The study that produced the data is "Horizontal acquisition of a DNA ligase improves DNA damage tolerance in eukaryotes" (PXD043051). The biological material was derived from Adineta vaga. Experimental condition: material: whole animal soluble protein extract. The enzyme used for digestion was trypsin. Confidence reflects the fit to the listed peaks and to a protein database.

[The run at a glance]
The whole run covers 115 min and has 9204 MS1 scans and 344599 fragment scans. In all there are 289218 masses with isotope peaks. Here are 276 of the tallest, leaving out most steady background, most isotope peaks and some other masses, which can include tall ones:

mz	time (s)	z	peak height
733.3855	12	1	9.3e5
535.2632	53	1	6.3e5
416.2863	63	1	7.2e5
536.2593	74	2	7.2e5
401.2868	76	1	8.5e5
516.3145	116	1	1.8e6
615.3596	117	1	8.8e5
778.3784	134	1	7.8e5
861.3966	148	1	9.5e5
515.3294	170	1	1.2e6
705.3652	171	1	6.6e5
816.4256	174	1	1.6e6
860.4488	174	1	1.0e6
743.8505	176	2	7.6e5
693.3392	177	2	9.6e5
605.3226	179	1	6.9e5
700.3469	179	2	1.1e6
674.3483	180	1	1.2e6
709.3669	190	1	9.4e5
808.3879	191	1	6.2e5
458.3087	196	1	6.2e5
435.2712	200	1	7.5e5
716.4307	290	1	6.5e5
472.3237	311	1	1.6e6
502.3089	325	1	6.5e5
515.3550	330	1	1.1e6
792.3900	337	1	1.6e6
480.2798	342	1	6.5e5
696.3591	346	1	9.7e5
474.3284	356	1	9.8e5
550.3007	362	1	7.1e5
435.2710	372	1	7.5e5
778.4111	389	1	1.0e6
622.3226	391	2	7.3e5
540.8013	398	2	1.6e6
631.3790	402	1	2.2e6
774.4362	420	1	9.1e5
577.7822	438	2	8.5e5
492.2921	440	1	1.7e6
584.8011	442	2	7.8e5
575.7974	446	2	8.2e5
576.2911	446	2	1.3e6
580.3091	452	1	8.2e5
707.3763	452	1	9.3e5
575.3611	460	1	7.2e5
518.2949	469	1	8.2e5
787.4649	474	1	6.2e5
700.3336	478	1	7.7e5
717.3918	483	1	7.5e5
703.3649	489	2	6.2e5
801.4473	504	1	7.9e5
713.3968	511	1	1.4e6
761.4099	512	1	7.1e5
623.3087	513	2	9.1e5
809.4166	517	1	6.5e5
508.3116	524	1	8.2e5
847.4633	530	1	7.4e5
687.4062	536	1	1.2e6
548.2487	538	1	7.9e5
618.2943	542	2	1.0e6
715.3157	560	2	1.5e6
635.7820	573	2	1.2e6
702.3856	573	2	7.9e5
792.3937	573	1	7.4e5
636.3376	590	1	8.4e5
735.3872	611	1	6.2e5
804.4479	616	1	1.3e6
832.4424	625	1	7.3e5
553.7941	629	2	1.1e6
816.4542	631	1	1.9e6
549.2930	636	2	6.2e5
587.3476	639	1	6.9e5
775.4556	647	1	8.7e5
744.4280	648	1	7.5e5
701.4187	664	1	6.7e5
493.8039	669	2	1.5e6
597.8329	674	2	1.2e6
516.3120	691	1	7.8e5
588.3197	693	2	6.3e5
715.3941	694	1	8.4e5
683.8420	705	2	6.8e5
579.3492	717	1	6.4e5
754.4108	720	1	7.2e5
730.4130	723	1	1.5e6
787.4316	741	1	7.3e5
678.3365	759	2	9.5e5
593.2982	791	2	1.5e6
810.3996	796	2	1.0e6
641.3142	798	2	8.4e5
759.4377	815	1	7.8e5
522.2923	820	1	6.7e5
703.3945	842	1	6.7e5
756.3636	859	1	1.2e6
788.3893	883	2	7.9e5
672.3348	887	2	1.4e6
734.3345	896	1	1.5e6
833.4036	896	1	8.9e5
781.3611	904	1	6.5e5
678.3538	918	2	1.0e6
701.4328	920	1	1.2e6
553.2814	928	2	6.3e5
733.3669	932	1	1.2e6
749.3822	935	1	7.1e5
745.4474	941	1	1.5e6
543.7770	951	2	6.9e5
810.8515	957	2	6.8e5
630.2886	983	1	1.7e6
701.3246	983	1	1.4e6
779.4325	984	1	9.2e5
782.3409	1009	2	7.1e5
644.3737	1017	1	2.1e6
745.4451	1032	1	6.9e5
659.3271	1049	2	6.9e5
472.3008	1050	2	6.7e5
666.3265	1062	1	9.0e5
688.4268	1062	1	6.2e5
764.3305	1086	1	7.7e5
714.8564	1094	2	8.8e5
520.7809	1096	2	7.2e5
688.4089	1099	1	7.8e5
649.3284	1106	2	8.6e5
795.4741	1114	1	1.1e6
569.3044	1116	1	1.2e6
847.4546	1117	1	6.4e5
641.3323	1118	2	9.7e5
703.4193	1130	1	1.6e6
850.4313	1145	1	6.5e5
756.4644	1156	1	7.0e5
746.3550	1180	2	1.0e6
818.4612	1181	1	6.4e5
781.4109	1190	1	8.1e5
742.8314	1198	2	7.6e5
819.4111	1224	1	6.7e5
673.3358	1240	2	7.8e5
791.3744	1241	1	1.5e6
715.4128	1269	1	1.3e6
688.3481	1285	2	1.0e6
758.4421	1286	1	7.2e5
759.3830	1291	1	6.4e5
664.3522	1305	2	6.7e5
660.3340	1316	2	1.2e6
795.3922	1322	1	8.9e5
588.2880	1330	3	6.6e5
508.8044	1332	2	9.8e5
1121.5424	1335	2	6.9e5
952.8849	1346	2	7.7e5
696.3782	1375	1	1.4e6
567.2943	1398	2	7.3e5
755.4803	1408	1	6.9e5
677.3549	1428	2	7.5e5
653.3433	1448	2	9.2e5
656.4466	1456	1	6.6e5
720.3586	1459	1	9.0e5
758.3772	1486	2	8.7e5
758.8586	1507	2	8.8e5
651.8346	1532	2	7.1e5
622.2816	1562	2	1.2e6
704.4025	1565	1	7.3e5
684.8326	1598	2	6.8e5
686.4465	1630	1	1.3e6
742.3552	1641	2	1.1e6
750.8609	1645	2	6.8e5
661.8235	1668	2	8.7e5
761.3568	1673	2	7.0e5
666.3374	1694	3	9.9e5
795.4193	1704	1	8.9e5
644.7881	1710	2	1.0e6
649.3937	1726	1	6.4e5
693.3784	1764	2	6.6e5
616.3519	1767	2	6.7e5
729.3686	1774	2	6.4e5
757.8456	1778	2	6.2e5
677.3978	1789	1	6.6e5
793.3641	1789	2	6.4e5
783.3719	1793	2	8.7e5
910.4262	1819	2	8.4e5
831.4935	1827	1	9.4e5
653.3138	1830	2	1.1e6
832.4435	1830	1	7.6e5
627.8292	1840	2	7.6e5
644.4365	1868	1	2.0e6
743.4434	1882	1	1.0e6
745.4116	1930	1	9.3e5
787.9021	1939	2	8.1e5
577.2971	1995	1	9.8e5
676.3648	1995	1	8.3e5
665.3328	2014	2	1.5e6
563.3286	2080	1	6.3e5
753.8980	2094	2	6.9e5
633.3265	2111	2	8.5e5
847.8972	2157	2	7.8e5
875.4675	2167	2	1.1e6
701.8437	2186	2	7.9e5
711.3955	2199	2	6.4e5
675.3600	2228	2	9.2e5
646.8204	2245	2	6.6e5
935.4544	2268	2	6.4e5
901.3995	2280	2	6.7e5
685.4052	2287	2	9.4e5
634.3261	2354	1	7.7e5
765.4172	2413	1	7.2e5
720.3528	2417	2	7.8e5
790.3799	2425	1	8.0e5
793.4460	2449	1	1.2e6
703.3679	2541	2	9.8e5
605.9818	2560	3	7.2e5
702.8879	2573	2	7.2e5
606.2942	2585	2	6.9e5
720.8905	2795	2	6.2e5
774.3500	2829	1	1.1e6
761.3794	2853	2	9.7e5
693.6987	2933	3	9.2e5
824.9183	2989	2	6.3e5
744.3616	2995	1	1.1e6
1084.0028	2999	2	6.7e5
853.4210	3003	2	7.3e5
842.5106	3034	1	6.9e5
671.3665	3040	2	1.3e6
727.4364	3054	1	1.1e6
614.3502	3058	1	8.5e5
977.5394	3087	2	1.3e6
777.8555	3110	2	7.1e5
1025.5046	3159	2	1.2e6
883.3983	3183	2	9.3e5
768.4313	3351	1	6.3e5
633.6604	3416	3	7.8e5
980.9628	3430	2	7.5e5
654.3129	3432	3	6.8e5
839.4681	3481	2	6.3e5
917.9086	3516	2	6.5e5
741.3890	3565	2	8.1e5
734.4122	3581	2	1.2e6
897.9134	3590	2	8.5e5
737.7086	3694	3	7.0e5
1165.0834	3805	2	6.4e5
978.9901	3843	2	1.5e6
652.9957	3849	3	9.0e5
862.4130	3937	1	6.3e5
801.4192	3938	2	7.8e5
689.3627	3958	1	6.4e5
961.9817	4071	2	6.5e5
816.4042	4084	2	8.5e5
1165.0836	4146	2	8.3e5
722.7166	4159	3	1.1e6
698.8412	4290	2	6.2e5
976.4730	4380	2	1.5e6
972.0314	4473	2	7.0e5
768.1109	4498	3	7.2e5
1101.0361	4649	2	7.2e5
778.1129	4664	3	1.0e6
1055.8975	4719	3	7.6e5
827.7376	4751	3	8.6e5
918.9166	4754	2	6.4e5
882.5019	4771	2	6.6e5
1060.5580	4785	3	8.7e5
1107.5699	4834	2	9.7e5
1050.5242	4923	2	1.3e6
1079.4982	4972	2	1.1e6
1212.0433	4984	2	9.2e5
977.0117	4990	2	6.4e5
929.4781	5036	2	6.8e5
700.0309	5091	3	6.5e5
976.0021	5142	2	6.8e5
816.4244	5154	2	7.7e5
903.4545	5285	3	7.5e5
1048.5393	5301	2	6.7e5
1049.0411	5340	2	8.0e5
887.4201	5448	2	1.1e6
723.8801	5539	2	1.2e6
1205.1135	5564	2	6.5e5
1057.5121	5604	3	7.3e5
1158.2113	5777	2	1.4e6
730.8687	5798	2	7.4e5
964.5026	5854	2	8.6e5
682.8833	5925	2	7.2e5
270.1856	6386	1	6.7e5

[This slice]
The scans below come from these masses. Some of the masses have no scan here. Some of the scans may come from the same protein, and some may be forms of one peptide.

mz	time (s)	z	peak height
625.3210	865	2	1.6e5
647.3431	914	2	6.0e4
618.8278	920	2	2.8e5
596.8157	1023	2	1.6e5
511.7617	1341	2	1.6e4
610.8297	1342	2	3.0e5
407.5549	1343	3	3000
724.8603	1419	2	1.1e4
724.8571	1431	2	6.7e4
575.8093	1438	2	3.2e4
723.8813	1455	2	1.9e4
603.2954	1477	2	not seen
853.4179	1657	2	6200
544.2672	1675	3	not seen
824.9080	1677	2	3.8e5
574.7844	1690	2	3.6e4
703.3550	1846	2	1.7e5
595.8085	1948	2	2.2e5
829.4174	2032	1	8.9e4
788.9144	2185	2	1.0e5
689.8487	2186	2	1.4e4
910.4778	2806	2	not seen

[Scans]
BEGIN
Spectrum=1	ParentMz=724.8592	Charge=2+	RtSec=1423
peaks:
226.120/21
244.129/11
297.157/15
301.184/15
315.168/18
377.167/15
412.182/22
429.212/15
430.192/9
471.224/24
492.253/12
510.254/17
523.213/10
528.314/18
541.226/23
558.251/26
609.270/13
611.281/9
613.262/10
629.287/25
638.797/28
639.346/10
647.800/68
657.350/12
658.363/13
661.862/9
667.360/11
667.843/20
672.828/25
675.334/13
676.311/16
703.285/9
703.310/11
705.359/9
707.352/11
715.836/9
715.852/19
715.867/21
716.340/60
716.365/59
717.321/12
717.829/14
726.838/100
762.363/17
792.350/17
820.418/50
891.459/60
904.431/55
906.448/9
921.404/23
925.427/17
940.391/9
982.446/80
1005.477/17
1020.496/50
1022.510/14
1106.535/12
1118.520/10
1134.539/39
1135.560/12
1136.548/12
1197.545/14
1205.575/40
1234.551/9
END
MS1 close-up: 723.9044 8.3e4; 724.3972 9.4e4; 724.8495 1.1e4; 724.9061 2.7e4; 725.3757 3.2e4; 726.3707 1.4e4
Leading candidate: DKANEAYENLGPK (confident, 99%)
Source protein: Lea-1B' (D4NWG0, Adineta vaga)
Explained peaks:
226.120	b2-H2O
244.129	b2
297.157	b3-H2O
301.184	y3
315.168	b3
412.182	b4-NH3
429.212	b4
528.314	y5
541.226	b5-NH3
558.251	b5
611.281	b6-H2O
629.287	b6
639.346	y6-H2O
657.350	y6
715.852	precursor-H2O^2+
716.340	precursor-NH3^2+
792.350	b7
820.418	y7
891.459	y8
921.404	b8
1020.496	y9
1134.539	y10
1205.575	y11

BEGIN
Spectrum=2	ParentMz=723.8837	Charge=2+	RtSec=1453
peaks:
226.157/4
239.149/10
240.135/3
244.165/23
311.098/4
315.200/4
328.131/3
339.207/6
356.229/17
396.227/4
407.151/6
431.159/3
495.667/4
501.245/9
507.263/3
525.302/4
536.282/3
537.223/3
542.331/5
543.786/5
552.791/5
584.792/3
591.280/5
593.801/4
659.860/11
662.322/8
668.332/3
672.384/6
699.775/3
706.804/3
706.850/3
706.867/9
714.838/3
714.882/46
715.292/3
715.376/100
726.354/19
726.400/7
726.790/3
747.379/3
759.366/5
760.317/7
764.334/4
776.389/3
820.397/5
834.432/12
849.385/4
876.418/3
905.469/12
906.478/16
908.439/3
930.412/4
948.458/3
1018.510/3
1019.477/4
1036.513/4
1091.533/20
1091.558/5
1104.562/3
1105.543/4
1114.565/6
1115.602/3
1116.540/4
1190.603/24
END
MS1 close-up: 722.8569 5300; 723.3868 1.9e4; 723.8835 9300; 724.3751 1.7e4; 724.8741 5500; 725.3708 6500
Leading candidate: QKVGEAYENIAPK (confident, 99%)
Source protein: Lea-1B' (D4NWG0, Adineta vaga)
Explained peaks:
226.157	y2-H2O
239.149	b2-H2O
240.135	b2-NH3
244.165	y2
315.200	y3
339.207	b3-NH3
356.229	b3
396.227	b4-NH3
525.302	y5-NH3
542.331	y5
659.860	y12^2+
714.882	precursor-H2O^2+
715.376	precursor-NH3^2+
759.366	b7-NH3
776.389	b7
834.432	y7
905.469	y8
1019.477	b9
1091.533	y10
1190.603	y11

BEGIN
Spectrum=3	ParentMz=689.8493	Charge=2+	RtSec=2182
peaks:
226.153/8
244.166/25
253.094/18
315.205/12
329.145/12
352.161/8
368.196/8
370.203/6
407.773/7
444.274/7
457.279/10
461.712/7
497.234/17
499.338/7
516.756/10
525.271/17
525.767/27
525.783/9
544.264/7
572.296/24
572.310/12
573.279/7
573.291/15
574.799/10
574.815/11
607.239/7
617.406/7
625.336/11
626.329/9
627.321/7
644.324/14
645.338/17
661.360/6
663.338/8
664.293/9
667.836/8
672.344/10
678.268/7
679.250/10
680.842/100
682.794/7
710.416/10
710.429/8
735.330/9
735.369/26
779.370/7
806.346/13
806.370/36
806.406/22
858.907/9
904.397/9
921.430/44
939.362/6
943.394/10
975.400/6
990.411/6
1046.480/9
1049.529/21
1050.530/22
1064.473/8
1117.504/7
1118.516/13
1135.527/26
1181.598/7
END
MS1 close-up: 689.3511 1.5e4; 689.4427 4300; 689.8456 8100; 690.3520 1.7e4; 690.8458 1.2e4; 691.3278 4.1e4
Leading candidate: ETVKDAYDAAAPK (confident, 99%)
Source protein: Lea-1B' (D4NWG0, Adineta vaga)
Explained peaks:
226.153	y2-H2O
244.166	y2
315.205	y3
329.145	int(DAAA)
457.279	y5
461.712	b8^2+
497.234	b9^2+
516.756	y10-NH3^2+
525.271	y10^2+
572.310	y6
573.291	b5
574.799	y11^2+
625.336	y12^2+
644.324	b6
680.842	precursor-H2O^2+
735.369	y7
806.406	y8
904.397	b8-H2O
921.430	y9
1046.480	b10-H2O
1049.529	y10
1050.530	y10 13C
1064.473	b10
1117.504	b11-H2O
1118.516	b11-NH3
1135.527	b11

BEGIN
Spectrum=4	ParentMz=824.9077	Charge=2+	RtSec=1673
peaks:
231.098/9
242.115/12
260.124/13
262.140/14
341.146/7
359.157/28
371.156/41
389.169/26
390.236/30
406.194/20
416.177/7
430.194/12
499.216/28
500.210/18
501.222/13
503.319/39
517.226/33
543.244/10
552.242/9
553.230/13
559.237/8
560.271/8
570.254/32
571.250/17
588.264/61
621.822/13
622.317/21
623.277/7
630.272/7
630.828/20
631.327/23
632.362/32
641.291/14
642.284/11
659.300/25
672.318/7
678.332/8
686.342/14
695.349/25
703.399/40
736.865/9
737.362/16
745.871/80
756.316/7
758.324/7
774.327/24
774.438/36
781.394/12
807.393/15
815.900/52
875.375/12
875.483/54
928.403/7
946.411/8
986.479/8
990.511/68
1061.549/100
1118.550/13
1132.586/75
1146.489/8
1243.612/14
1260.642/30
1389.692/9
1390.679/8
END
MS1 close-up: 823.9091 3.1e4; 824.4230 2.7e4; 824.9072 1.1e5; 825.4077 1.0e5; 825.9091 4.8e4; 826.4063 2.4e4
Leading candidate: SATEQAADTAAELKDK (confident, 99%)
Source protein: Lea-1B' (D4NWG0, Adineta vaga)
Explained peaks:
231.098	int(TE)
242.115	b3-H2O
260.124	b3
262.140	y2
341.146	int(TEQ-H2O)
359.157	int(TEQ)
371.156	b4-H2O
389.169	b4
390.236	y3
430.194	int(ATEQ)
499.216	b5-H2O
503.319	y4
517.226	b5
560.271	a6
570.254	b6-H2O
588.264	b6
621.822	y12-H2O^2+
622.317	y12-NH3^2+
630.828	y12^2+
631.327	y12^2+ 13C
632.362	y5
641.291	b7-H2O
659.300	b7
686.342	y13-H2O^2+
695.349	y13^2+
703.399	y6
736.865	y14-H2O^2+
737.362	y14-NH3^2+
745.871	y14^2+
756.316	b8-H2O
774.327	b8
774.438	y7
781.394	y15^2+
815.900	precursor-H2O^2+
875.375	b9
875.483	y8
928.403	b10-H2O
946.411	b10
990.511	y9
1061.549	y10
1132.586	y11
1146.489	b12
1243.612	y12-NH3
1260.642	y12
1389.692	y13

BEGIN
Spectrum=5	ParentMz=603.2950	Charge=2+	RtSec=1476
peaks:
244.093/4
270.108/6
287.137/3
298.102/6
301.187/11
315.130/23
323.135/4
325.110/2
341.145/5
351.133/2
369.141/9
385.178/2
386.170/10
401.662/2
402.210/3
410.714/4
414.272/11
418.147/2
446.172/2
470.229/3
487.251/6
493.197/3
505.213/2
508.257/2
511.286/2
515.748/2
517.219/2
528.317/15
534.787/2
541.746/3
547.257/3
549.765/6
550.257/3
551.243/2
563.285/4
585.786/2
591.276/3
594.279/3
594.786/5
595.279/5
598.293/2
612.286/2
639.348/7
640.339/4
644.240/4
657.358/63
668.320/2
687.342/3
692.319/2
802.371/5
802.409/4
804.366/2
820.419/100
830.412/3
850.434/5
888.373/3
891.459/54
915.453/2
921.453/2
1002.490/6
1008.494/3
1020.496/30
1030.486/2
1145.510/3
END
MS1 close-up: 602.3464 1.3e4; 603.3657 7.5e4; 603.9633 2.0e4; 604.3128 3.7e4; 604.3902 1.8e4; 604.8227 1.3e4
Relative to scan 1, the neutral mass is about 243.13 Da lighter. The peaks in common include scan 1's y3, y5, y6, y7, y8 and y9. Shifted by that mass: scan 1's b5 to 315.130 (b3 here).
Leading candidate: ANEAYENLGPK (confident, 99%)
Source protein: Lea-1B' (D4NWG0, Adineta vaga)
Explained peaks:
244.093	int(NE)
287.137	a3
298.102	b3-NH3
301.187	y3
315.130	b3
369.141	b4-NH3
386.170	b4
410.714	y7^2+
414.272	y4
493.197	int(EAYE)
511.286	y5-NH3
528.317	y5
594.786	precursor-NH3^2+
639.348	y6-H2O
657.358	y6
802.409	y7-H2O
820.419	y7
888.373	b8-NH3
891.459	y8
1002.490	y9-H2O
1020.496	y9

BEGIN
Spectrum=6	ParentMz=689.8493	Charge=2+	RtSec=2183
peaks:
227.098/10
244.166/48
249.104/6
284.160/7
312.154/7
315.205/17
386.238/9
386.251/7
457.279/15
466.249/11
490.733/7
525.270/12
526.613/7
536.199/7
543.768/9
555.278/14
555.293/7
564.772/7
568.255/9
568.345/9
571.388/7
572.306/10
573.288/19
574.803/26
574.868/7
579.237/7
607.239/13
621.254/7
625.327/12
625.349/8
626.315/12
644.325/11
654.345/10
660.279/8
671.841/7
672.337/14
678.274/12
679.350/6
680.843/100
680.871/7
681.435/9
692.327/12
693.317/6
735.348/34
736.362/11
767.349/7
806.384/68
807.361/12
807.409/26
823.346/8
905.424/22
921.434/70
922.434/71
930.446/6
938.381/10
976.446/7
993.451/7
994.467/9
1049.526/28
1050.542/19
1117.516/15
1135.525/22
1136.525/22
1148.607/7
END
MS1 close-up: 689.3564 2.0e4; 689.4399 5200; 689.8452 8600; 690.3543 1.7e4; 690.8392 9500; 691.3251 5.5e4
Same precursor as scan 3 and at about the same time. Shared peaks include that scan's y3, y5, y6, y9, y10, y10^2+, y11^2+ and y12^2+.
Leading candidate: ETVKDAYDAAAPK (confident, 99%)
Source protein: Lea-1B' (D4NWG0, Adineta vaga)
Explained peaks:
244.166	y2
312.154	b3-H2O
315.205	y3
386.238	y4
457.279	y5
525.270	y10^2+
555.278	b5-H2O
572.306	y6
573.288	b5
574.803	y11^2+
625.327	y12^2+
626.315	b6-H2O
644.325	b6
680.843	precursor-H2O^2+
921.434	y9
922.434	y9 13C
993.451	b9
1049.526	y10
1117.516	b11-H2O
1135.525	b11
1136.525	b11 13C
1148.607	y11

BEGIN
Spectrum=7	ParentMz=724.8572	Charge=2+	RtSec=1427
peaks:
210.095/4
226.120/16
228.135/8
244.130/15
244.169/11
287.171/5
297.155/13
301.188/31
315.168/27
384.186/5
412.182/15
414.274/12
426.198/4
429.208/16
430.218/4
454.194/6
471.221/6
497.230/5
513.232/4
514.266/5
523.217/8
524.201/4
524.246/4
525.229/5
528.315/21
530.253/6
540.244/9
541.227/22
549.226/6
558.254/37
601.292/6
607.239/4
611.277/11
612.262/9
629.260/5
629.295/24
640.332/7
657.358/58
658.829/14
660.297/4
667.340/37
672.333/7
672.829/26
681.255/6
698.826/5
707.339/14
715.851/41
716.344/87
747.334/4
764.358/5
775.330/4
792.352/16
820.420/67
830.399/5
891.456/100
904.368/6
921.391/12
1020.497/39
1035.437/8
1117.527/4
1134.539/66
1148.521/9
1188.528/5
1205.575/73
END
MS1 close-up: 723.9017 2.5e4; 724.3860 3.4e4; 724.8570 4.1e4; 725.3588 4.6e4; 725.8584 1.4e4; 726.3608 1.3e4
The same precursor as scan 1 and at about the same time. Shared peaks include that scan's y3, y5, y6, y7, y8, y9, y10 and y11.
Leading candidate: DKANEAYENLGPK (confident, 99%)
Source protein: Lea-1B' (D4NWG0, Adineta vaga)
Explained peaks:
226.120	b2-H2O
228.135	int(NL)
244.130	b2
244.169	y2
287.171	a3
297.155	b3-H2O
301.188	y3
315.168	b3
412.182	b4-NH3
414.274	y4
429.208	b4
528.315	y5
530.253	a5
540.244	b5-H2O
541.227	b5-NH3
558.254	b5
601.292	a6
611.277	b6-H2O
612.262	b6-NH3
629.295	b6
640.332	y6-NH3
657.358	y6
658.829	y12-NH3^2+
667.340	y12^2+
715.851	precursor-H2O^2+
716.344	precursor-NH3^2+
764.358	a7
775.330	b7-NH3
792.352	b7
820.420	y7
891.456	y8
904.368	b8-NH3
921.391	b8
1020.497	y9
1035.437	b9
1117.527	y10-NH3
1134.539	y10
1148.521	b10
1188.528	b11-NH3
1205.575	y11

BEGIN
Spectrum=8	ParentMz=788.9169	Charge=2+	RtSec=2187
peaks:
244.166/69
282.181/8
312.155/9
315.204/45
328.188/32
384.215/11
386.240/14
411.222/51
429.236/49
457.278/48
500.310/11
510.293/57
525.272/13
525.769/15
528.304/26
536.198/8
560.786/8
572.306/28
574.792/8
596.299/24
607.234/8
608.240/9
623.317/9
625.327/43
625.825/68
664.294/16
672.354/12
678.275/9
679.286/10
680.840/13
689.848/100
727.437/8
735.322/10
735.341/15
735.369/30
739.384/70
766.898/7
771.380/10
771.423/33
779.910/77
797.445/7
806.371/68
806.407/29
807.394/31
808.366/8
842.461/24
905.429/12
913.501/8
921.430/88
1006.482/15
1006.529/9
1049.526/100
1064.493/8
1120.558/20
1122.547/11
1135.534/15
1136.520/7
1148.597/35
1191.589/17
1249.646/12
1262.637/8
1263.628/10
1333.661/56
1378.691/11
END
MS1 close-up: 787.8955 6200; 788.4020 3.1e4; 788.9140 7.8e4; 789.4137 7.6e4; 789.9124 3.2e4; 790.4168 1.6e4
Relative to scan 3, this peptide measures about 198.14 Da heavier. The two peak together, so the shorter may have broken off the longer in the ion source. Recurring here: scan 3's y5, y6, y7, y8, y9, y10, y10^2+ and y12^2+. Moved by the same mass, divided by the ion's charge: that scan's b5 to 771.423 (b7 here), b6 to 842.461 (b8 here), b8^2+ to 560.786 (b10^2+ here), b9^2+ to 596.299 (b11^2+ here), b11 to 1333.661 (b13 here).
Leading candidate: VVETVKDAYDAAAPK (confident, 99%)
Source protein: Lea-1B' (D4NWG0, Adineta vaga)
Explained peaks:
244.166	y2
315.204	y3
328.188	b3
386.240	y4
411.222	b4-H2O
429.236	b4
457.278	y5
500.310	a5
510.293	b5-H2O
525.272	y10^2+
525.769	y10^2+ 13C
528.304	b5
560.786	b10^2+
572.306	y6
596.299	b11^2+
625.327	y12^2+
680.840	y13-H2O^2+
689.848	y13^2+
735.369	y7
739.384	y14^2+
771.423	b7
779.910	precursor-H2O^2+
806.407	y8
842.461	b8
921.430	y9
1049.526	y10
1120.558	b10
1148.597	y11
1191.589	b11
1249.646	y12
1262.637	b12
1333.661	b13
1378.691	y13

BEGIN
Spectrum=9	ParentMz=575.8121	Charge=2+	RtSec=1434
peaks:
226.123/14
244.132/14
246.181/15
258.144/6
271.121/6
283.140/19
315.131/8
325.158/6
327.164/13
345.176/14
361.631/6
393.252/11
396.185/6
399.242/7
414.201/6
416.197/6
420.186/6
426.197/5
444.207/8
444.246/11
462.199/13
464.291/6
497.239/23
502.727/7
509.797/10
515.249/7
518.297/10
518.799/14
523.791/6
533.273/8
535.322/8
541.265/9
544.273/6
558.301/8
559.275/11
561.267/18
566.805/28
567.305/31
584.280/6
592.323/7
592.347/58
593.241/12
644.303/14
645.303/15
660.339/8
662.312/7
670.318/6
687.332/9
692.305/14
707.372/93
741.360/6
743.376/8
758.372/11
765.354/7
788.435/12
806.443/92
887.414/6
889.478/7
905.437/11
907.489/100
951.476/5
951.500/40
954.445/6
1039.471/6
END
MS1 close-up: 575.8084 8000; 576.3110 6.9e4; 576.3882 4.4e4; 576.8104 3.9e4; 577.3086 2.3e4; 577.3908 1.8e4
Leading candidate: DKTVDGAAFVK (confident, 99%)
Source protein: Lea-1B' (D4NWG0, Adineta vaga)
Explained peaks:
226.123	b2-H2O
244.132	b2
246.181	y2
315.131	int(DGAA)
327.164	b3-H2O
345.176	b3
393.252	y3
444.246	b4
464.291	y4
518.297	y10^2+
535.322	y5
541.265	b5-H2O
559.275	b5
566.805	precursor-H2O^2+
567.305	precursor-NH3^2+
592.347	y6
687.332	b7
707.372	y7
758.372	b8
788.435	y8-H2O
806.443	y8
887.414	b9-H2O
889.478	y9-H2O
905.437	b9
907.489	y9

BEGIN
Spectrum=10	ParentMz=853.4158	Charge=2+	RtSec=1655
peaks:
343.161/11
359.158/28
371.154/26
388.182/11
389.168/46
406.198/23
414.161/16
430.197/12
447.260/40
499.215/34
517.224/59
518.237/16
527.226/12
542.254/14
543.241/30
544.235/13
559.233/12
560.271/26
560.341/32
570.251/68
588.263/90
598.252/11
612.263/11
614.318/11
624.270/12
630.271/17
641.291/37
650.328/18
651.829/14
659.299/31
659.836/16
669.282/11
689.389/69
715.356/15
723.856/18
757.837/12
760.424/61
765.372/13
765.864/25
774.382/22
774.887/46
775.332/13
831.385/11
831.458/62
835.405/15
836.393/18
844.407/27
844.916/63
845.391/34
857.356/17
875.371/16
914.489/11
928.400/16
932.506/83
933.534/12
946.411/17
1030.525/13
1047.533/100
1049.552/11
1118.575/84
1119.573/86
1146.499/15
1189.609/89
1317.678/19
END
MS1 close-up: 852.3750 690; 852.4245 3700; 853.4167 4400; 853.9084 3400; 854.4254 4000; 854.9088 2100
Compared with scan 4, this peptide measures about 57.02 Da heavier. Shared peaks include that scan's b4, b5, b6, b7, b9, b10 and b12. Shifted by that mass: scan 4's y3 to 447.260, y4 to 560.341, y5 to 689.389, y6 to 760.424, y7 to 831.458.
Leading candidate: SATEQAADTAAELK[Carbamidomethyl]DK (leaning, 65%) or SATEQAADTAAELKDK[Carbamidomethyl] (doubtful, 5%)
Too few site-determining ions to place the modification firmly.
Source protein: Lea-1B' (D4NWG0, Adineta vaga), if the peptide is right
Explained peaks (best match):
359.158	int(TEQ)
371.154	b4-H2O
389.168	b4
430.197	int(ATEQ)
447.260	y3
499.215	b5-H2O
517.224	b5
560.271	a6
560.341	y4
570.251	b6-H2O
588.263	b6
641.291	b7-H2O
650.328	y12-H2O^2+
659.299	b7
689.389	y5
723.856	y13^2+
760.424	y6
765.372	y14-H2O^2+
765.864	y14-NH3^2+
774.382	y14^2+
831.458	y7
844.407	precursor-H2O^2+
857.356	b9-H2O
875.371	b9
914.489	y8-H2O
928.400	b10-H2O
932.506	y8
946.411	b10
1047.533	y9
1118.575	y10
1119.573	y10 13C
1146.499	b12
1189.609	y11
1317.678	y12

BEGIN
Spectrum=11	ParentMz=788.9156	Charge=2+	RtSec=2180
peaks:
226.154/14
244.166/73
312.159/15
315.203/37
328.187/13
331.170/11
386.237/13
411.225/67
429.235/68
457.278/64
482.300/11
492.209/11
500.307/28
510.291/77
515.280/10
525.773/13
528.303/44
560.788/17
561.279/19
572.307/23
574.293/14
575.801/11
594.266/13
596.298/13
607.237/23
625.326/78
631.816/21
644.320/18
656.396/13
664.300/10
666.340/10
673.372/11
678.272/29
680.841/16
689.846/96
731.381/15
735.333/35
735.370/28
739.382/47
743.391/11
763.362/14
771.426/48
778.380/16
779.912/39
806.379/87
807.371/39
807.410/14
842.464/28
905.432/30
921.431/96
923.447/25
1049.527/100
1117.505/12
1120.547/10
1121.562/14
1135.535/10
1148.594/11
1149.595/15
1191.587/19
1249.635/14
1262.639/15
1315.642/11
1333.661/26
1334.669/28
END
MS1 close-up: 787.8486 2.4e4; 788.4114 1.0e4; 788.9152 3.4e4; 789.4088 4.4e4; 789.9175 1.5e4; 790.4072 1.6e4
The same precursor as scan 8 and at about the same time. The peaks in common include that scan's y7, y9, y10, y11, y12, y12^2+, y13^2+ and y14^2+.
Leading candidate: VVETVKDAYDAAAPK (confident, 99%)
Source protein: Lea-1B' (D4NWG0, Adineta vaga)
Explained peaks:
226.154	y2-H2O
244.166	y2
315.203	y3
328.187	b3
386.237	y4
411.225	b4-H2O
429.235	b4
457.278	y5
500.307	a5
510.291	b5-H2O
528.303	b5
560.788	b10^2+
572.307	y6
596.298	b11^2+
625.326	y12^2+
631.816	b12^2+
656.396	b6
680.841	y13-H2O^2+
689.846	y13^2+
735.370	y7
739.382	y14^2+
771.426	b7
779.912	precursor-H2O^2+
842.464	b8
921.431	y9
1049.527	y10
1120.547	b10
1148.594	y11
1149.595	y11 13C
1191.587	b11
1249.635	y12
1262.639	b12
1315.642	b13-H2O
1333.661	b13
1334.669	b13 13C

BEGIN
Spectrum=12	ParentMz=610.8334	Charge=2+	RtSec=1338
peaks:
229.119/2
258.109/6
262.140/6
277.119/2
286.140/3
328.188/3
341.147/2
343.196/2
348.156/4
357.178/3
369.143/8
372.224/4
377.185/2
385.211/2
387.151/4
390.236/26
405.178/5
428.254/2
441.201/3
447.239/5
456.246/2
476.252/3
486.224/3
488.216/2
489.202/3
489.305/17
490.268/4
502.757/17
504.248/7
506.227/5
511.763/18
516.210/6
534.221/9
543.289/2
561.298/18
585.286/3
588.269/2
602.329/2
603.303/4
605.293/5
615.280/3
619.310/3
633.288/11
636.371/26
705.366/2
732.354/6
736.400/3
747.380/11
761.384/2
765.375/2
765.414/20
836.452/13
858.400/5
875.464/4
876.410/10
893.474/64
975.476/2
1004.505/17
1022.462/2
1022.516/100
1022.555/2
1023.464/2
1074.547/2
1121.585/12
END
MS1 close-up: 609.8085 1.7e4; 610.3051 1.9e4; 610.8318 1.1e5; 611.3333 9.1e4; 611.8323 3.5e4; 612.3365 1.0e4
Leading candidate: VVEGAEFVKDK (confident, 99%)
Source protein: Lea-1B' (D4NWG0, Adineta vaga)
Explained peaks:
229.119	int(VE)
258.109	int(EGA)
262.140	y2
277.119	int(EF)
286.140	int(VEG)
328.188	b3
343.196	int(VKD)
348.156	int(AEF)
357.178	int(VEGA)
372.224	y3-H2O
385.211	b4
387.151	int(EGAE)
390.236	y3
405.178	int(GAEF)
428.254	a5
447.239	y8^2+
456.246	b5
489.305	y4
490.268	int(FVKD)
502.757	y9-H2O^2+
511.763	y9^2+
561.298	y10^2+
585.286	b6
636.371	y5
732.354	b7
765.414	y6
836.452	y7
875.464	y8-H2O
893.474	y8
1004.505	y9-H2O
1022.516	y9
1074.547	b10
1121.585	y10

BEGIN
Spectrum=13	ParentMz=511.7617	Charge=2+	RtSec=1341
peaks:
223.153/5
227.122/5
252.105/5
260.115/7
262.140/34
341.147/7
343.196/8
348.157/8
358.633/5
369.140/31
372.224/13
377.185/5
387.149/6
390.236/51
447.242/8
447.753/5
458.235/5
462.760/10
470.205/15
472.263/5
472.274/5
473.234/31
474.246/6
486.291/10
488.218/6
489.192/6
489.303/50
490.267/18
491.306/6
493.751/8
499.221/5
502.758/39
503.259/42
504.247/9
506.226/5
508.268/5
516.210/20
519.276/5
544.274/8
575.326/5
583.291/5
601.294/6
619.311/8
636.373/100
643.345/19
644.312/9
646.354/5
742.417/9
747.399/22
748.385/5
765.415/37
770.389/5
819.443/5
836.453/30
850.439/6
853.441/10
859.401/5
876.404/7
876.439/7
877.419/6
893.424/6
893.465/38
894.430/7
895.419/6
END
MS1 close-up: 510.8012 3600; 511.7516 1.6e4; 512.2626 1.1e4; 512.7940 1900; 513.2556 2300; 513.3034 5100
Against scan 12, this peptide measures about 198.14 Da lighter. Recurring here: scan 12's y2, y3, y4, y5, y6, y7, y8 and y8^2+. Shifted by that mass: that scan's b6 to 387.149 (b4 here), b10 to 876.404 (b8 here).
Leading candidate: EGAEFVKDK (confident, 99%)
Source protein: Lea-1B' (D4NWG0, Adineta vaga)
Explained peaks:
262.140	y2
343.196	int(VKD)
348.157	int(AEF)
369.140	b4-H2O
372.224	y3-H2O
387.149	b4
390.236	y3
447.242	y8^2+
472.274	y4-NH3
489.303	y4
490.267	int(FVKD)
502.758	precursor-H2O^2+
503.259	precursor-H2O^2+ 13C
516.210	b5-H2O
636.373	y5
747.399	y6-H2O
748.385	y6-NH3
765.415	y6
836.453	y7
876.404	b8
876.439	y8-NH3
893.465	y8

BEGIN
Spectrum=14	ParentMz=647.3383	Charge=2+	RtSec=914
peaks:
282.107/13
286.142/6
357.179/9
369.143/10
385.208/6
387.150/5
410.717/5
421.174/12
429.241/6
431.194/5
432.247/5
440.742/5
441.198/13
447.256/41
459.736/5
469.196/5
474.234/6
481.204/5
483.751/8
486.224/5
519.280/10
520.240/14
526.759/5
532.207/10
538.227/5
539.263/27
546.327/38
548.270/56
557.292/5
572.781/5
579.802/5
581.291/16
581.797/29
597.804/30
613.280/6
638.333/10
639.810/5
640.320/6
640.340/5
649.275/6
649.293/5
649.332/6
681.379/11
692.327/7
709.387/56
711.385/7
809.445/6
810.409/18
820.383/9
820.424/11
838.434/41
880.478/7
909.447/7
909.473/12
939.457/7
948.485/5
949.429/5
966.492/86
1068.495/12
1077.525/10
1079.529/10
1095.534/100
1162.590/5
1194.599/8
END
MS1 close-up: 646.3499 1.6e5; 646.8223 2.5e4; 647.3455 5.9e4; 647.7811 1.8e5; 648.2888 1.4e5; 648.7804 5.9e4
Leading candidate: VVEGAEYVK[Carbamidomethyl]DK (leaning, 65%) or VVEGAEYVKDK[Carbamidomethyl] (doubtful, 5%)
Too few site-determining ions to place the modification firmly.
Source protein: Lea-1B' (D4NWG0, Adineta vaga), if the peptide is right
Explained peaks (best match):
286.142	int(VEG)
357.179	int(VEGA)
385.208	b4
387.150	int(EGAE)
410.717	y6-H2O^2+
421.174	int(GAEY)
429.241	y3-H2O
447.256	y3
483.751	y8^2+
539.263	y9-H2O^2+
546.327	y4
548.270	y9^2+
597.804	y10^2+
638.333	precursor-H2O^2+
709.387	y5
820.424	y6-H2O
838.434	y6
909.473	y7
948.485	y8-H2O
966.492	y8
1077.525	y9-H2O
1095.534	y9
1194.599	y10

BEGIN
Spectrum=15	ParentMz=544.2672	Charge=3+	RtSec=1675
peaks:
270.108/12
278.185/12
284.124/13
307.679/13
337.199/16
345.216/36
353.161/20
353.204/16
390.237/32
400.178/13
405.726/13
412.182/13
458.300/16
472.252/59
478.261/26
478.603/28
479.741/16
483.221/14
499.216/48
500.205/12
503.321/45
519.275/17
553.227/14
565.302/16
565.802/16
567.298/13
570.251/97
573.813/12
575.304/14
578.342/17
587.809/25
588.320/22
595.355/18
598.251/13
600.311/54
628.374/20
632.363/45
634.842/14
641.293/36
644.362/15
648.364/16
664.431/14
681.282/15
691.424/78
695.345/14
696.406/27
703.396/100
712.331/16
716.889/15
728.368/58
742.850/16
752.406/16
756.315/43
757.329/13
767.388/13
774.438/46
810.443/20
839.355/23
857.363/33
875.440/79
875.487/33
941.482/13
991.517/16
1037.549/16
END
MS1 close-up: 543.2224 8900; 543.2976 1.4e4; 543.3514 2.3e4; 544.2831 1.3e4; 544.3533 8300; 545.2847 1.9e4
Leading candidate: SAT[Dehydrated]EQAADTAAELKDK (tentative, 45%) or S[Dehydrated]ATEQAADTAAELKDK (doubtful, 35%)
Too few site-determining ions to place the modification firmly.
Source protein: Lea-1B' (D4NWG0, Adineta vaga)
Explained peaks (best match):
284.124	int(AT[Dehydrated]E)
307.679	y5-H2O^2+
390.237	y3
412.182	int(AT[Dehydrated]EQ)
499.216	b5
503.321	y4
553.227	b6-NH3
570.251	b6
632.363	y5
641.293	b7
695.345	y13^2+
703.396	y6
742.850	b15^2+
756.315	b8
774.438	y7
839.355	b9-H2O
857.363	b9
875.487	y8

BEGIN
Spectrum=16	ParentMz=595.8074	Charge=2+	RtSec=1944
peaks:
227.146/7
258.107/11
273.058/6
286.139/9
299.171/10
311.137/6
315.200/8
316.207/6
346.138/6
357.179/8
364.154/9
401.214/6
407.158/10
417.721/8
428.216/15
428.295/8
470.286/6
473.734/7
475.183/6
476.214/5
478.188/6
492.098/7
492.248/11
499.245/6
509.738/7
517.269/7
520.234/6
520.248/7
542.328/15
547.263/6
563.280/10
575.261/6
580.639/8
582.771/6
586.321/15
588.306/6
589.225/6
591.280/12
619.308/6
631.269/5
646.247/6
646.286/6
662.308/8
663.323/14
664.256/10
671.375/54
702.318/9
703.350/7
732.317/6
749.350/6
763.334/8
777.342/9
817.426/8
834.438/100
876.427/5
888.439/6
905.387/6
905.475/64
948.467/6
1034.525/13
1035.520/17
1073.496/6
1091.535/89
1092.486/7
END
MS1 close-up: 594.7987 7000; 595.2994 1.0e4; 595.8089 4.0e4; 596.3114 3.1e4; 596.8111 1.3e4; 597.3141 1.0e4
Compared with scan 2, the neutral mass is about 256.15 Da lighter. Recurring here: that scan's y3, y5, y7, y8 and y10. Shifted by that mass: that scan's b7 to 520.234 (b5 here), b9 to 763.334 (b7 here).
Leading candidate: VGEAYENIAPK (confident, 99%)
Source protein: Lea-1B' (D4NWG0, Adineta vaga)
Explained peaks:
258.107	int(GEA)
286.139	b3
299.171	int(NIA)
315.200	y3
357.179	b4
407.158	int(YEN)
417.721	y7^2+
428.216	int(ENIA)
428.295	y4
492.248	a5
520.234	b5
542.328	y5
631.269	b6-H2O
671.375	y6
763.334	b7
834.438	y7
876.427	b8
888.439	y8-NH3
905.475	y8
1034.525	y9
1035.520	y9 13C
1091.535	y10

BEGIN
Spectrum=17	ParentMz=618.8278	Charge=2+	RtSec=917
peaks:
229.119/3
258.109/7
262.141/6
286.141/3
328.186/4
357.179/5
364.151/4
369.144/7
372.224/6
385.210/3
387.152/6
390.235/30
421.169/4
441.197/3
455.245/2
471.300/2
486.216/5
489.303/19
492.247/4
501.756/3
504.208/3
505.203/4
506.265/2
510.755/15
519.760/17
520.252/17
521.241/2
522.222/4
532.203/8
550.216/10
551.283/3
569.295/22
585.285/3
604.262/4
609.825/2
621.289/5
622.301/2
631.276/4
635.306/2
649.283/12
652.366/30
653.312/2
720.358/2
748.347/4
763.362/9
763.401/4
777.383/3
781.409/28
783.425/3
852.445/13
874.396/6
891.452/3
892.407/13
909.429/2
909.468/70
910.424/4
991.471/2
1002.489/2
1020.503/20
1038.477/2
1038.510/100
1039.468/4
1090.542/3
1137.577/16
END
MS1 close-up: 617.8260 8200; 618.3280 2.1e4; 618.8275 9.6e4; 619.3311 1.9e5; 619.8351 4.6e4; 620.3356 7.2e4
Leading candidate: VVEGAEYVKDK (confident, 99%)
Source protein: Lea-1B' (D4NWG0, Adineta vaga)
Explained peaks:
229.119	int(VE)
258.109	int(EGA)
262.141	y2
286.141	int(VEG)
328.186	b3
357.179	int(VEGA)
364.151	int(AEY)
372.224	y3-H2O
385.210	b4
387.152	int(EGAE)
390.235	y3
421.169	int(GAEY)
489.303	y4
510.755	y9-H2O^2+
519.760	y9^2+
569.295	y10^2+
585.285	b6
609.825	precursor-H2O^2+
652.366	y5
720.358	a7
748.347	b7
763.401	y6-H2O
781.409	y6
852.445	y7
891.452	y8-H2O
909.468	y8
1020.503	y9-H2O
1038.510	y9
1090.542	b10
1137.577	y10

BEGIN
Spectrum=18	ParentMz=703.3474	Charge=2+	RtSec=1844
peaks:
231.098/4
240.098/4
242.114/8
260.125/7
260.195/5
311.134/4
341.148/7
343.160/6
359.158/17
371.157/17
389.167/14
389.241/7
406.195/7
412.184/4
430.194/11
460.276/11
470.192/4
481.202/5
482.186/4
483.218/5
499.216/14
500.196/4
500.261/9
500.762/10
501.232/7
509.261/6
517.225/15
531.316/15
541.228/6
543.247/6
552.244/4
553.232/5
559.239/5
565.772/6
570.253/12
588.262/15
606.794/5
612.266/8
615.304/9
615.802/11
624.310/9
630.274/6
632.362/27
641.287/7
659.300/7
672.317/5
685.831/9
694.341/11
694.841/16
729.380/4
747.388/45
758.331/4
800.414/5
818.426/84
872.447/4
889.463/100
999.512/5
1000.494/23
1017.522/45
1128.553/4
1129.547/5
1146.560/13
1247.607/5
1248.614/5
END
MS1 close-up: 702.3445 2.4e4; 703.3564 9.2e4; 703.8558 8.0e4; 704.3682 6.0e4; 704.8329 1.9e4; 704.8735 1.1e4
Compared with scan 4, the neutral mass is about 243.12 Da lighter. The peaks in common include scan 4's b3, b4, b5, b6 and b7. Shifted by that mass: scan 4's y4 to 260.195 (y2 here), y5 to 389.241 (y3 here), y6 to 460.276 (y4 here), y7 to 531.316 (y5 here), y8 to 632.362 (y6 here).
Leading candidate: SATEQAADTAAELK (confident, 99%)
Source protein: Lea-1B' (D4NWG0, Adineta vaga)
Explained peaks:
231.098	int(TE)
242.114	b3-H2O
260.125	b3
260.195	y2
341.148	int(TEQ-H2O)
359.158	int(TEQ)
371.157	b4-H2O
389.167	b4
389.241	y3
430.194	int(ATEQ)
460.276	y4
499.216	b5-H2O
500.196	b5-NH3
500.261	y10-H2O^2+
500.762	y10-H2O^2+ 13C
509.261	y10^2+
517.225	b5
531.316	y5
570.253	b6-H2O
588.262	b6
615.304	y12-H2O^2+
615.802	y12-NH3^2+
624.310	y12^2+
632.362	y6
641.287	b7-H2O
659.300	b7
694.341	precursor-H2O^2+
694.841	precursor-H2O^2+ 13C
729.380	y7-H2O
747.388	y7
800.414	y8-H2O
818.426	y8
889.463	y9
999.512	y10-H2O
1000.494	y10-NH3
1017.522	y10
1128.553	y11-H2O
1129.547	y11-NH3
1146.560	y11
1247.607	y12
1248.614	y12 13C

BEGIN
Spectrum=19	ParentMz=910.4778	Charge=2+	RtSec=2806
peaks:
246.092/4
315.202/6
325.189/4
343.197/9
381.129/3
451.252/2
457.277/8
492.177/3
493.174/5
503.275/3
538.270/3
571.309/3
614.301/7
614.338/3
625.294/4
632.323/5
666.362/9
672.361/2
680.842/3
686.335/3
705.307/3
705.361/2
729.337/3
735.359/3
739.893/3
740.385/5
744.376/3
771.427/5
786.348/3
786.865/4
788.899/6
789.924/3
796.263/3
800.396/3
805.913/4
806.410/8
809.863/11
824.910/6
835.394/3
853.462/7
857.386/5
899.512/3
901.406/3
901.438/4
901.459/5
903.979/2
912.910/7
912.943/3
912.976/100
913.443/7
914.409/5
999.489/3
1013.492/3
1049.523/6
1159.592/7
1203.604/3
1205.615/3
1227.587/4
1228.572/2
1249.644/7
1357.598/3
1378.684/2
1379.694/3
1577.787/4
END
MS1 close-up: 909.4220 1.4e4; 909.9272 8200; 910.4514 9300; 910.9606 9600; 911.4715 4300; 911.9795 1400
Relative to scan 8, this peptide measures about 243.12 Da heavier. The peaks in common include that scan's y3, y5, y7, y8, y10, y12 and y13. Shifted by that mass: scan 8's b3 to 571.309 (b5 here), b4 to 672.361 (b6 here), b5 to 771.427 (b7 here).
Leading candidate: DKVVETVKDAYDAAAPK (confident, 99%)
Source protein: Lea-1B' (D4NWG0, Adineta vaga)
Explained peaks:
315.202	y3
325.189	b3-H2O
343.197	b3
457.277	y5
571.309	b5
672.361	b6
680.842	y13-H2O^2+
735.359	y7
744.376	b14-H2O^2+
771.427	b7
788.899	b15^2+
806.410	y8
899.512	b8
901.459	precursor-H2O^2+
1049.523	y10
1249.644	y12
1378.684	y13
1379.694	y13 13C

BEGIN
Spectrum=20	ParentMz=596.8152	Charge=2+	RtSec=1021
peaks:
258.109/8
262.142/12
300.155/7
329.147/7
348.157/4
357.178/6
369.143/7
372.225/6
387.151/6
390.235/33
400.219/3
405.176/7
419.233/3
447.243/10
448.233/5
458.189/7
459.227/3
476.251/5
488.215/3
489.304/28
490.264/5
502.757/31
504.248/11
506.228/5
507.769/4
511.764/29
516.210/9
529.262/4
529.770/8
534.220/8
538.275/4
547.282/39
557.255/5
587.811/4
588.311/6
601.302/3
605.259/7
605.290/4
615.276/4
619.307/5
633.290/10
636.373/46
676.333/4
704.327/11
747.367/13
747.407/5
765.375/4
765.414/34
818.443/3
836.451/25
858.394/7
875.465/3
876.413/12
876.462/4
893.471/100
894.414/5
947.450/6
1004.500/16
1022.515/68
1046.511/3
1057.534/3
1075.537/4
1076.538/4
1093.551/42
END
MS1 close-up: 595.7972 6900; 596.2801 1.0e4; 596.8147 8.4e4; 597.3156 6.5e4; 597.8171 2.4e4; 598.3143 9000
Against scan 13, this peptide measures about 170.11 Da heavier. The peaks in common include scan 13's y2, y3, y4, y5, y6, y7, y8 and y8^2+. Moved by the same mass: scan 13's b4 to 557.255 (b6 here), b8 to 1046.511 (b10 here).
Leading candidate: VAEGAEFVKDK (confident, 99%)
Source protein: Lea-1B' (D4NWG0, Adineta vaga)
Explained peaks:
258.109	int(AEG)
262.142	y2
300.155	b3
329.147	int(AEGA)
348.157	int(AEF)
357.178	b4
372.225	y3-H2O
387.151	int(EGAE)
390.235	y3
405.176	int(GAEF)
447.243	y8^2+
489.304	y4
490.264	int(FVKD)
502.757	y9-H2O^2+
511.764	y9^2+
529.262	a6
538.275	y10-H2O^2+
547.282	y10^2+
557.255	b6
587.811	precursor-H2O^2+
636.373	y5
676.333	a7
704.327	b7
747.407	y6-H2O
765.414	y6
818.443	y7-H2O
836.451	y7
875.465	y8-H2O
893.471	y8
1004.500	y9-H2O
1022.515	y9
1046.511	b10
1075.537	y10-H2O
1076.538	y10-NH3
1093.551	y10

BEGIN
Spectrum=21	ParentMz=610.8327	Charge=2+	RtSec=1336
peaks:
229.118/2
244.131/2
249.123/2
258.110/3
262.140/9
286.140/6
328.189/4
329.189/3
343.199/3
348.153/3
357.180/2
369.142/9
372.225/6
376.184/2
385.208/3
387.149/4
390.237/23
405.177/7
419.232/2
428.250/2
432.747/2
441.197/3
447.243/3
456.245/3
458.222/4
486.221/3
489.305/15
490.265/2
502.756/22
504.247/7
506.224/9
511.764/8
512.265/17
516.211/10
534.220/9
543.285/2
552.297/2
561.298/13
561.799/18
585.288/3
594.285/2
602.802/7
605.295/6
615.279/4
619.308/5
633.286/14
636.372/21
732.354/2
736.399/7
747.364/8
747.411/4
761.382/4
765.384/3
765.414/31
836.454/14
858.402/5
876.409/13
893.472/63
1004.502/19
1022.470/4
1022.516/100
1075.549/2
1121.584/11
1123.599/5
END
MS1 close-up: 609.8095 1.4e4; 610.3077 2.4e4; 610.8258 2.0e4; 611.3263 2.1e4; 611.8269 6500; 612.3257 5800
The same precursor as scan 12 and at about the same time. The peaks in common include that scan's y6, y7, y8, y8^2+, y9, y9^2+, y10 and y10^2+.
Leading candidate: VVEGAEFVKDK (confident, 99%)
Source protein: Lea-1B' (D4NWG0, Adineta vaga)
Explained peaks:
229.118	int(VE)
244.131	y2-H2O
258.110	int(EGA)
262.140	y2
286.140	int(VEG)
328.189	b3
343.199	int(VKD)
348.153	int(AEF)
357.180	int(VEGA)
372.225	y3-H2O
376.184	int(EFV)
385.208	b4
387.149	int(EGAE)
390.237	y3
405.177	int(GAEF)
428.250	a5
447.243	y8^2+
456.245	b5
489.305	y4
490.265	int(FVKD)
502.756	y9-H2O^2+
511.764	y9^2+
561.298	y10^2+
561.799	y10^2+ 13C
585.288	b6
636.372	y5
732.354	b7
747.411	y6-H2O
765.414	y6
836.454	y7
893.472	y8
1004.502	y9-H2O
1022.516	y9
1121.584	y10

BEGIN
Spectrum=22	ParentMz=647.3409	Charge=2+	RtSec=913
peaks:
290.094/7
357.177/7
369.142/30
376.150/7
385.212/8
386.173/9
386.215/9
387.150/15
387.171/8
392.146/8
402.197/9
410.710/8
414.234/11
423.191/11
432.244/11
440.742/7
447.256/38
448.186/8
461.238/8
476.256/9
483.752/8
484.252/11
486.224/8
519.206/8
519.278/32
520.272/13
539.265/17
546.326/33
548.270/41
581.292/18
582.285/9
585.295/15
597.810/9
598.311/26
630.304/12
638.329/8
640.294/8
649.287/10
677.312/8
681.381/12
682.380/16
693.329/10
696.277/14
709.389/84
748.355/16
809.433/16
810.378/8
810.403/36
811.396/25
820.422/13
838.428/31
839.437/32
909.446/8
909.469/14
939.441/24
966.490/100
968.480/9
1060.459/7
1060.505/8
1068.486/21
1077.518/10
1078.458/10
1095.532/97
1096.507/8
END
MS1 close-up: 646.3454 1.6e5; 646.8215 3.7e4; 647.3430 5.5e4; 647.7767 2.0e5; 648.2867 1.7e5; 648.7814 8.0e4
Compared with scan 17, this peptide measures about 57.03 Da heavier. The peaks in common include that scan's b4, b6 and b7. Shifted by that mass: that scan's y3 to 447.256, y4 to 546.326, y5 to 709.389, y6 to 838.428, y7 to 909.469.
Leading candidate: VVEGAEYVK[Carbamidomethyl]DK (leaning, 65%) or VVEGAEYVKDK[Carbamidomethyl] (doubtful, 5%)
Too few site-determining ions to place the modification firmly.
Source protein: Lea-1B' (D4NWG0, Adineta vaga), if the peptide is right
Explained peaks (best match):
357.177	int(VEGA)
385.212	b4
387.150	int(EGAE)
410.710	y6-H2O^2+
447.256	y3
483.752	y8^2+
539.265	y9-H2O^2+
546.326	y4
548.270	y9^2+
585.295	b6
597.810	y10^2+
638.329	precursor-H2O^2+
709.389	y5
748.355	b7
820.422	y6-H2O
838.428	y6
839.437	y6 13C
909.469	y7
966.490	y8
1077.518	y9-H2O
1095.532	y9

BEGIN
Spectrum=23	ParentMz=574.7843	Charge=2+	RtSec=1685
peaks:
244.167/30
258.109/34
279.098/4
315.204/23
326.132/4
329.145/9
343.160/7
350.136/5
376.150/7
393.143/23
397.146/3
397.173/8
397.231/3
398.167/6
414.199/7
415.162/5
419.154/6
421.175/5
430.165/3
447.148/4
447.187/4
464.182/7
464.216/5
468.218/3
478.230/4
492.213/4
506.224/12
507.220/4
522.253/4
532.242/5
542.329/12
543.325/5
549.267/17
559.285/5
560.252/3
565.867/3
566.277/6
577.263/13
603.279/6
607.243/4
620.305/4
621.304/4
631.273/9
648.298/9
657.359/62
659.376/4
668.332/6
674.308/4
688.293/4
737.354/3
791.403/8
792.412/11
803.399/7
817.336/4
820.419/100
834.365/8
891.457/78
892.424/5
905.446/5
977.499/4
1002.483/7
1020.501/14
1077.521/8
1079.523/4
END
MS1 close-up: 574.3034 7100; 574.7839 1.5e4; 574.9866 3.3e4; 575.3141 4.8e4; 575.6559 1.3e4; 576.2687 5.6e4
Leading candidate: AGEAYDNLAPK (confident, 99%)
Source protein: a variant or close relative of Lea-1B' (D4NWG0, Adineta vaga)
Explained peaks:
244.167	y2
258.109	b3
279.098	int(YD)
315.204	y3
329.145	b4
343.160	int(DNL)
350.136	int(AYD)
393.143	int(YDN)
414.199	int(DNLA)
421.175	int(GEAY)
464.182	int(AYDN)
464.216	a5
492.213	b5
506.224	int(YDNL)
542.329	y5
566.277	precursor-NH3^2+
607.243	b6
657.359	y6
803.399	y7-NH3
817.336	b8-NH3
820.419	y7
834.365	b8
891.457	y8
1002.483	y9-H2O
1020.501	y9
1077.521	y10

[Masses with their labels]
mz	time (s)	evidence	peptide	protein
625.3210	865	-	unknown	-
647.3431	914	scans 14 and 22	VVEGAEYVK[Carbamidomethyl]DK (uncertain)	Lea-1B' (D4NWG0), if the peptide is right
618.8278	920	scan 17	VVEGAEYVKDK	Lea-1B' (D4NWG0)
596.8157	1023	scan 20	VAEGAEFVKDK	Lea-1B' (D4NWG0)
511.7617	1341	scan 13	EGAEFVKDK	Lea-1B' (D4NWG0)
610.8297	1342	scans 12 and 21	VVEGAEFVKDK	Lea-1B' (D4NWG0)
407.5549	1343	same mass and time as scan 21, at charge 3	VVEGAEFVKDK	Lea-1B' (D4NWG0)
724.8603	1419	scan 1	DKANEAYENLGPK	Lea-1B' (D4NWG0)
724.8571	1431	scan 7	DKANEAYENLGPK	Lea-1B' (D4NWG0)
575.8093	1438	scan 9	DKTVDGAAFVK	Lea-1B' (D4NWG0)
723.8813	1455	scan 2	QKVGEAYENIAPK	Lea-1B' (D4NWG0)
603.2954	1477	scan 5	ANEAYENLGPK	Lea-1B' (D4NWG0)
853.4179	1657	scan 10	SATEQAADTAAELK[Carbamidomethyl]DK (uncertain)	Lea-1B' (D4NWG0), if the peptide is right
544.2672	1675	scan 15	SAT[Dehydrated]EQAADTAAELKDK (site uncertain)	Lea-1B' (D4NWG0)
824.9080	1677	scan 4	SATEQAADTAAELKDK	Lea-1B' (D4NWG0)
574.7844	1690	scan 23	AGEAYDNLAPK	a variant or close relative of Lea-1B' (D4NWG0)
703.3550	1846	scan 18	SATEQAADTAAELK	Lea-1B' (D4NWG0)
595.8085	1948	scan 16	VGEAYENIAPK	Lea-1B' (D4NWG0)
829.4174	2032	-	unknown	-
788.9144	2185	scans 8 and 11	VVETVKDAYDAAAPK	Lea-1B' (D4NWG0)
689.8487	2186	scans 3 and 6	ETVKDAYDAAAPK	Lea-1B' (D4NWG0)
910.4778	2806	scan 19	DKVVETVKDAYDAAAPK	Lea-1B' (D4NWG0)

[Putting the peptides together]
- Scans 1, 2, 3, 4, 5, 6, 7, 8, 9, 11, 12, 13, 15, 16, 17, 18, 19, 20, 21 and 23: 15 peptides of Lea-1B' (D4NWG0, Adineta vaga) or of its close relatives. Scans 10, 14 and 22 may belong here too.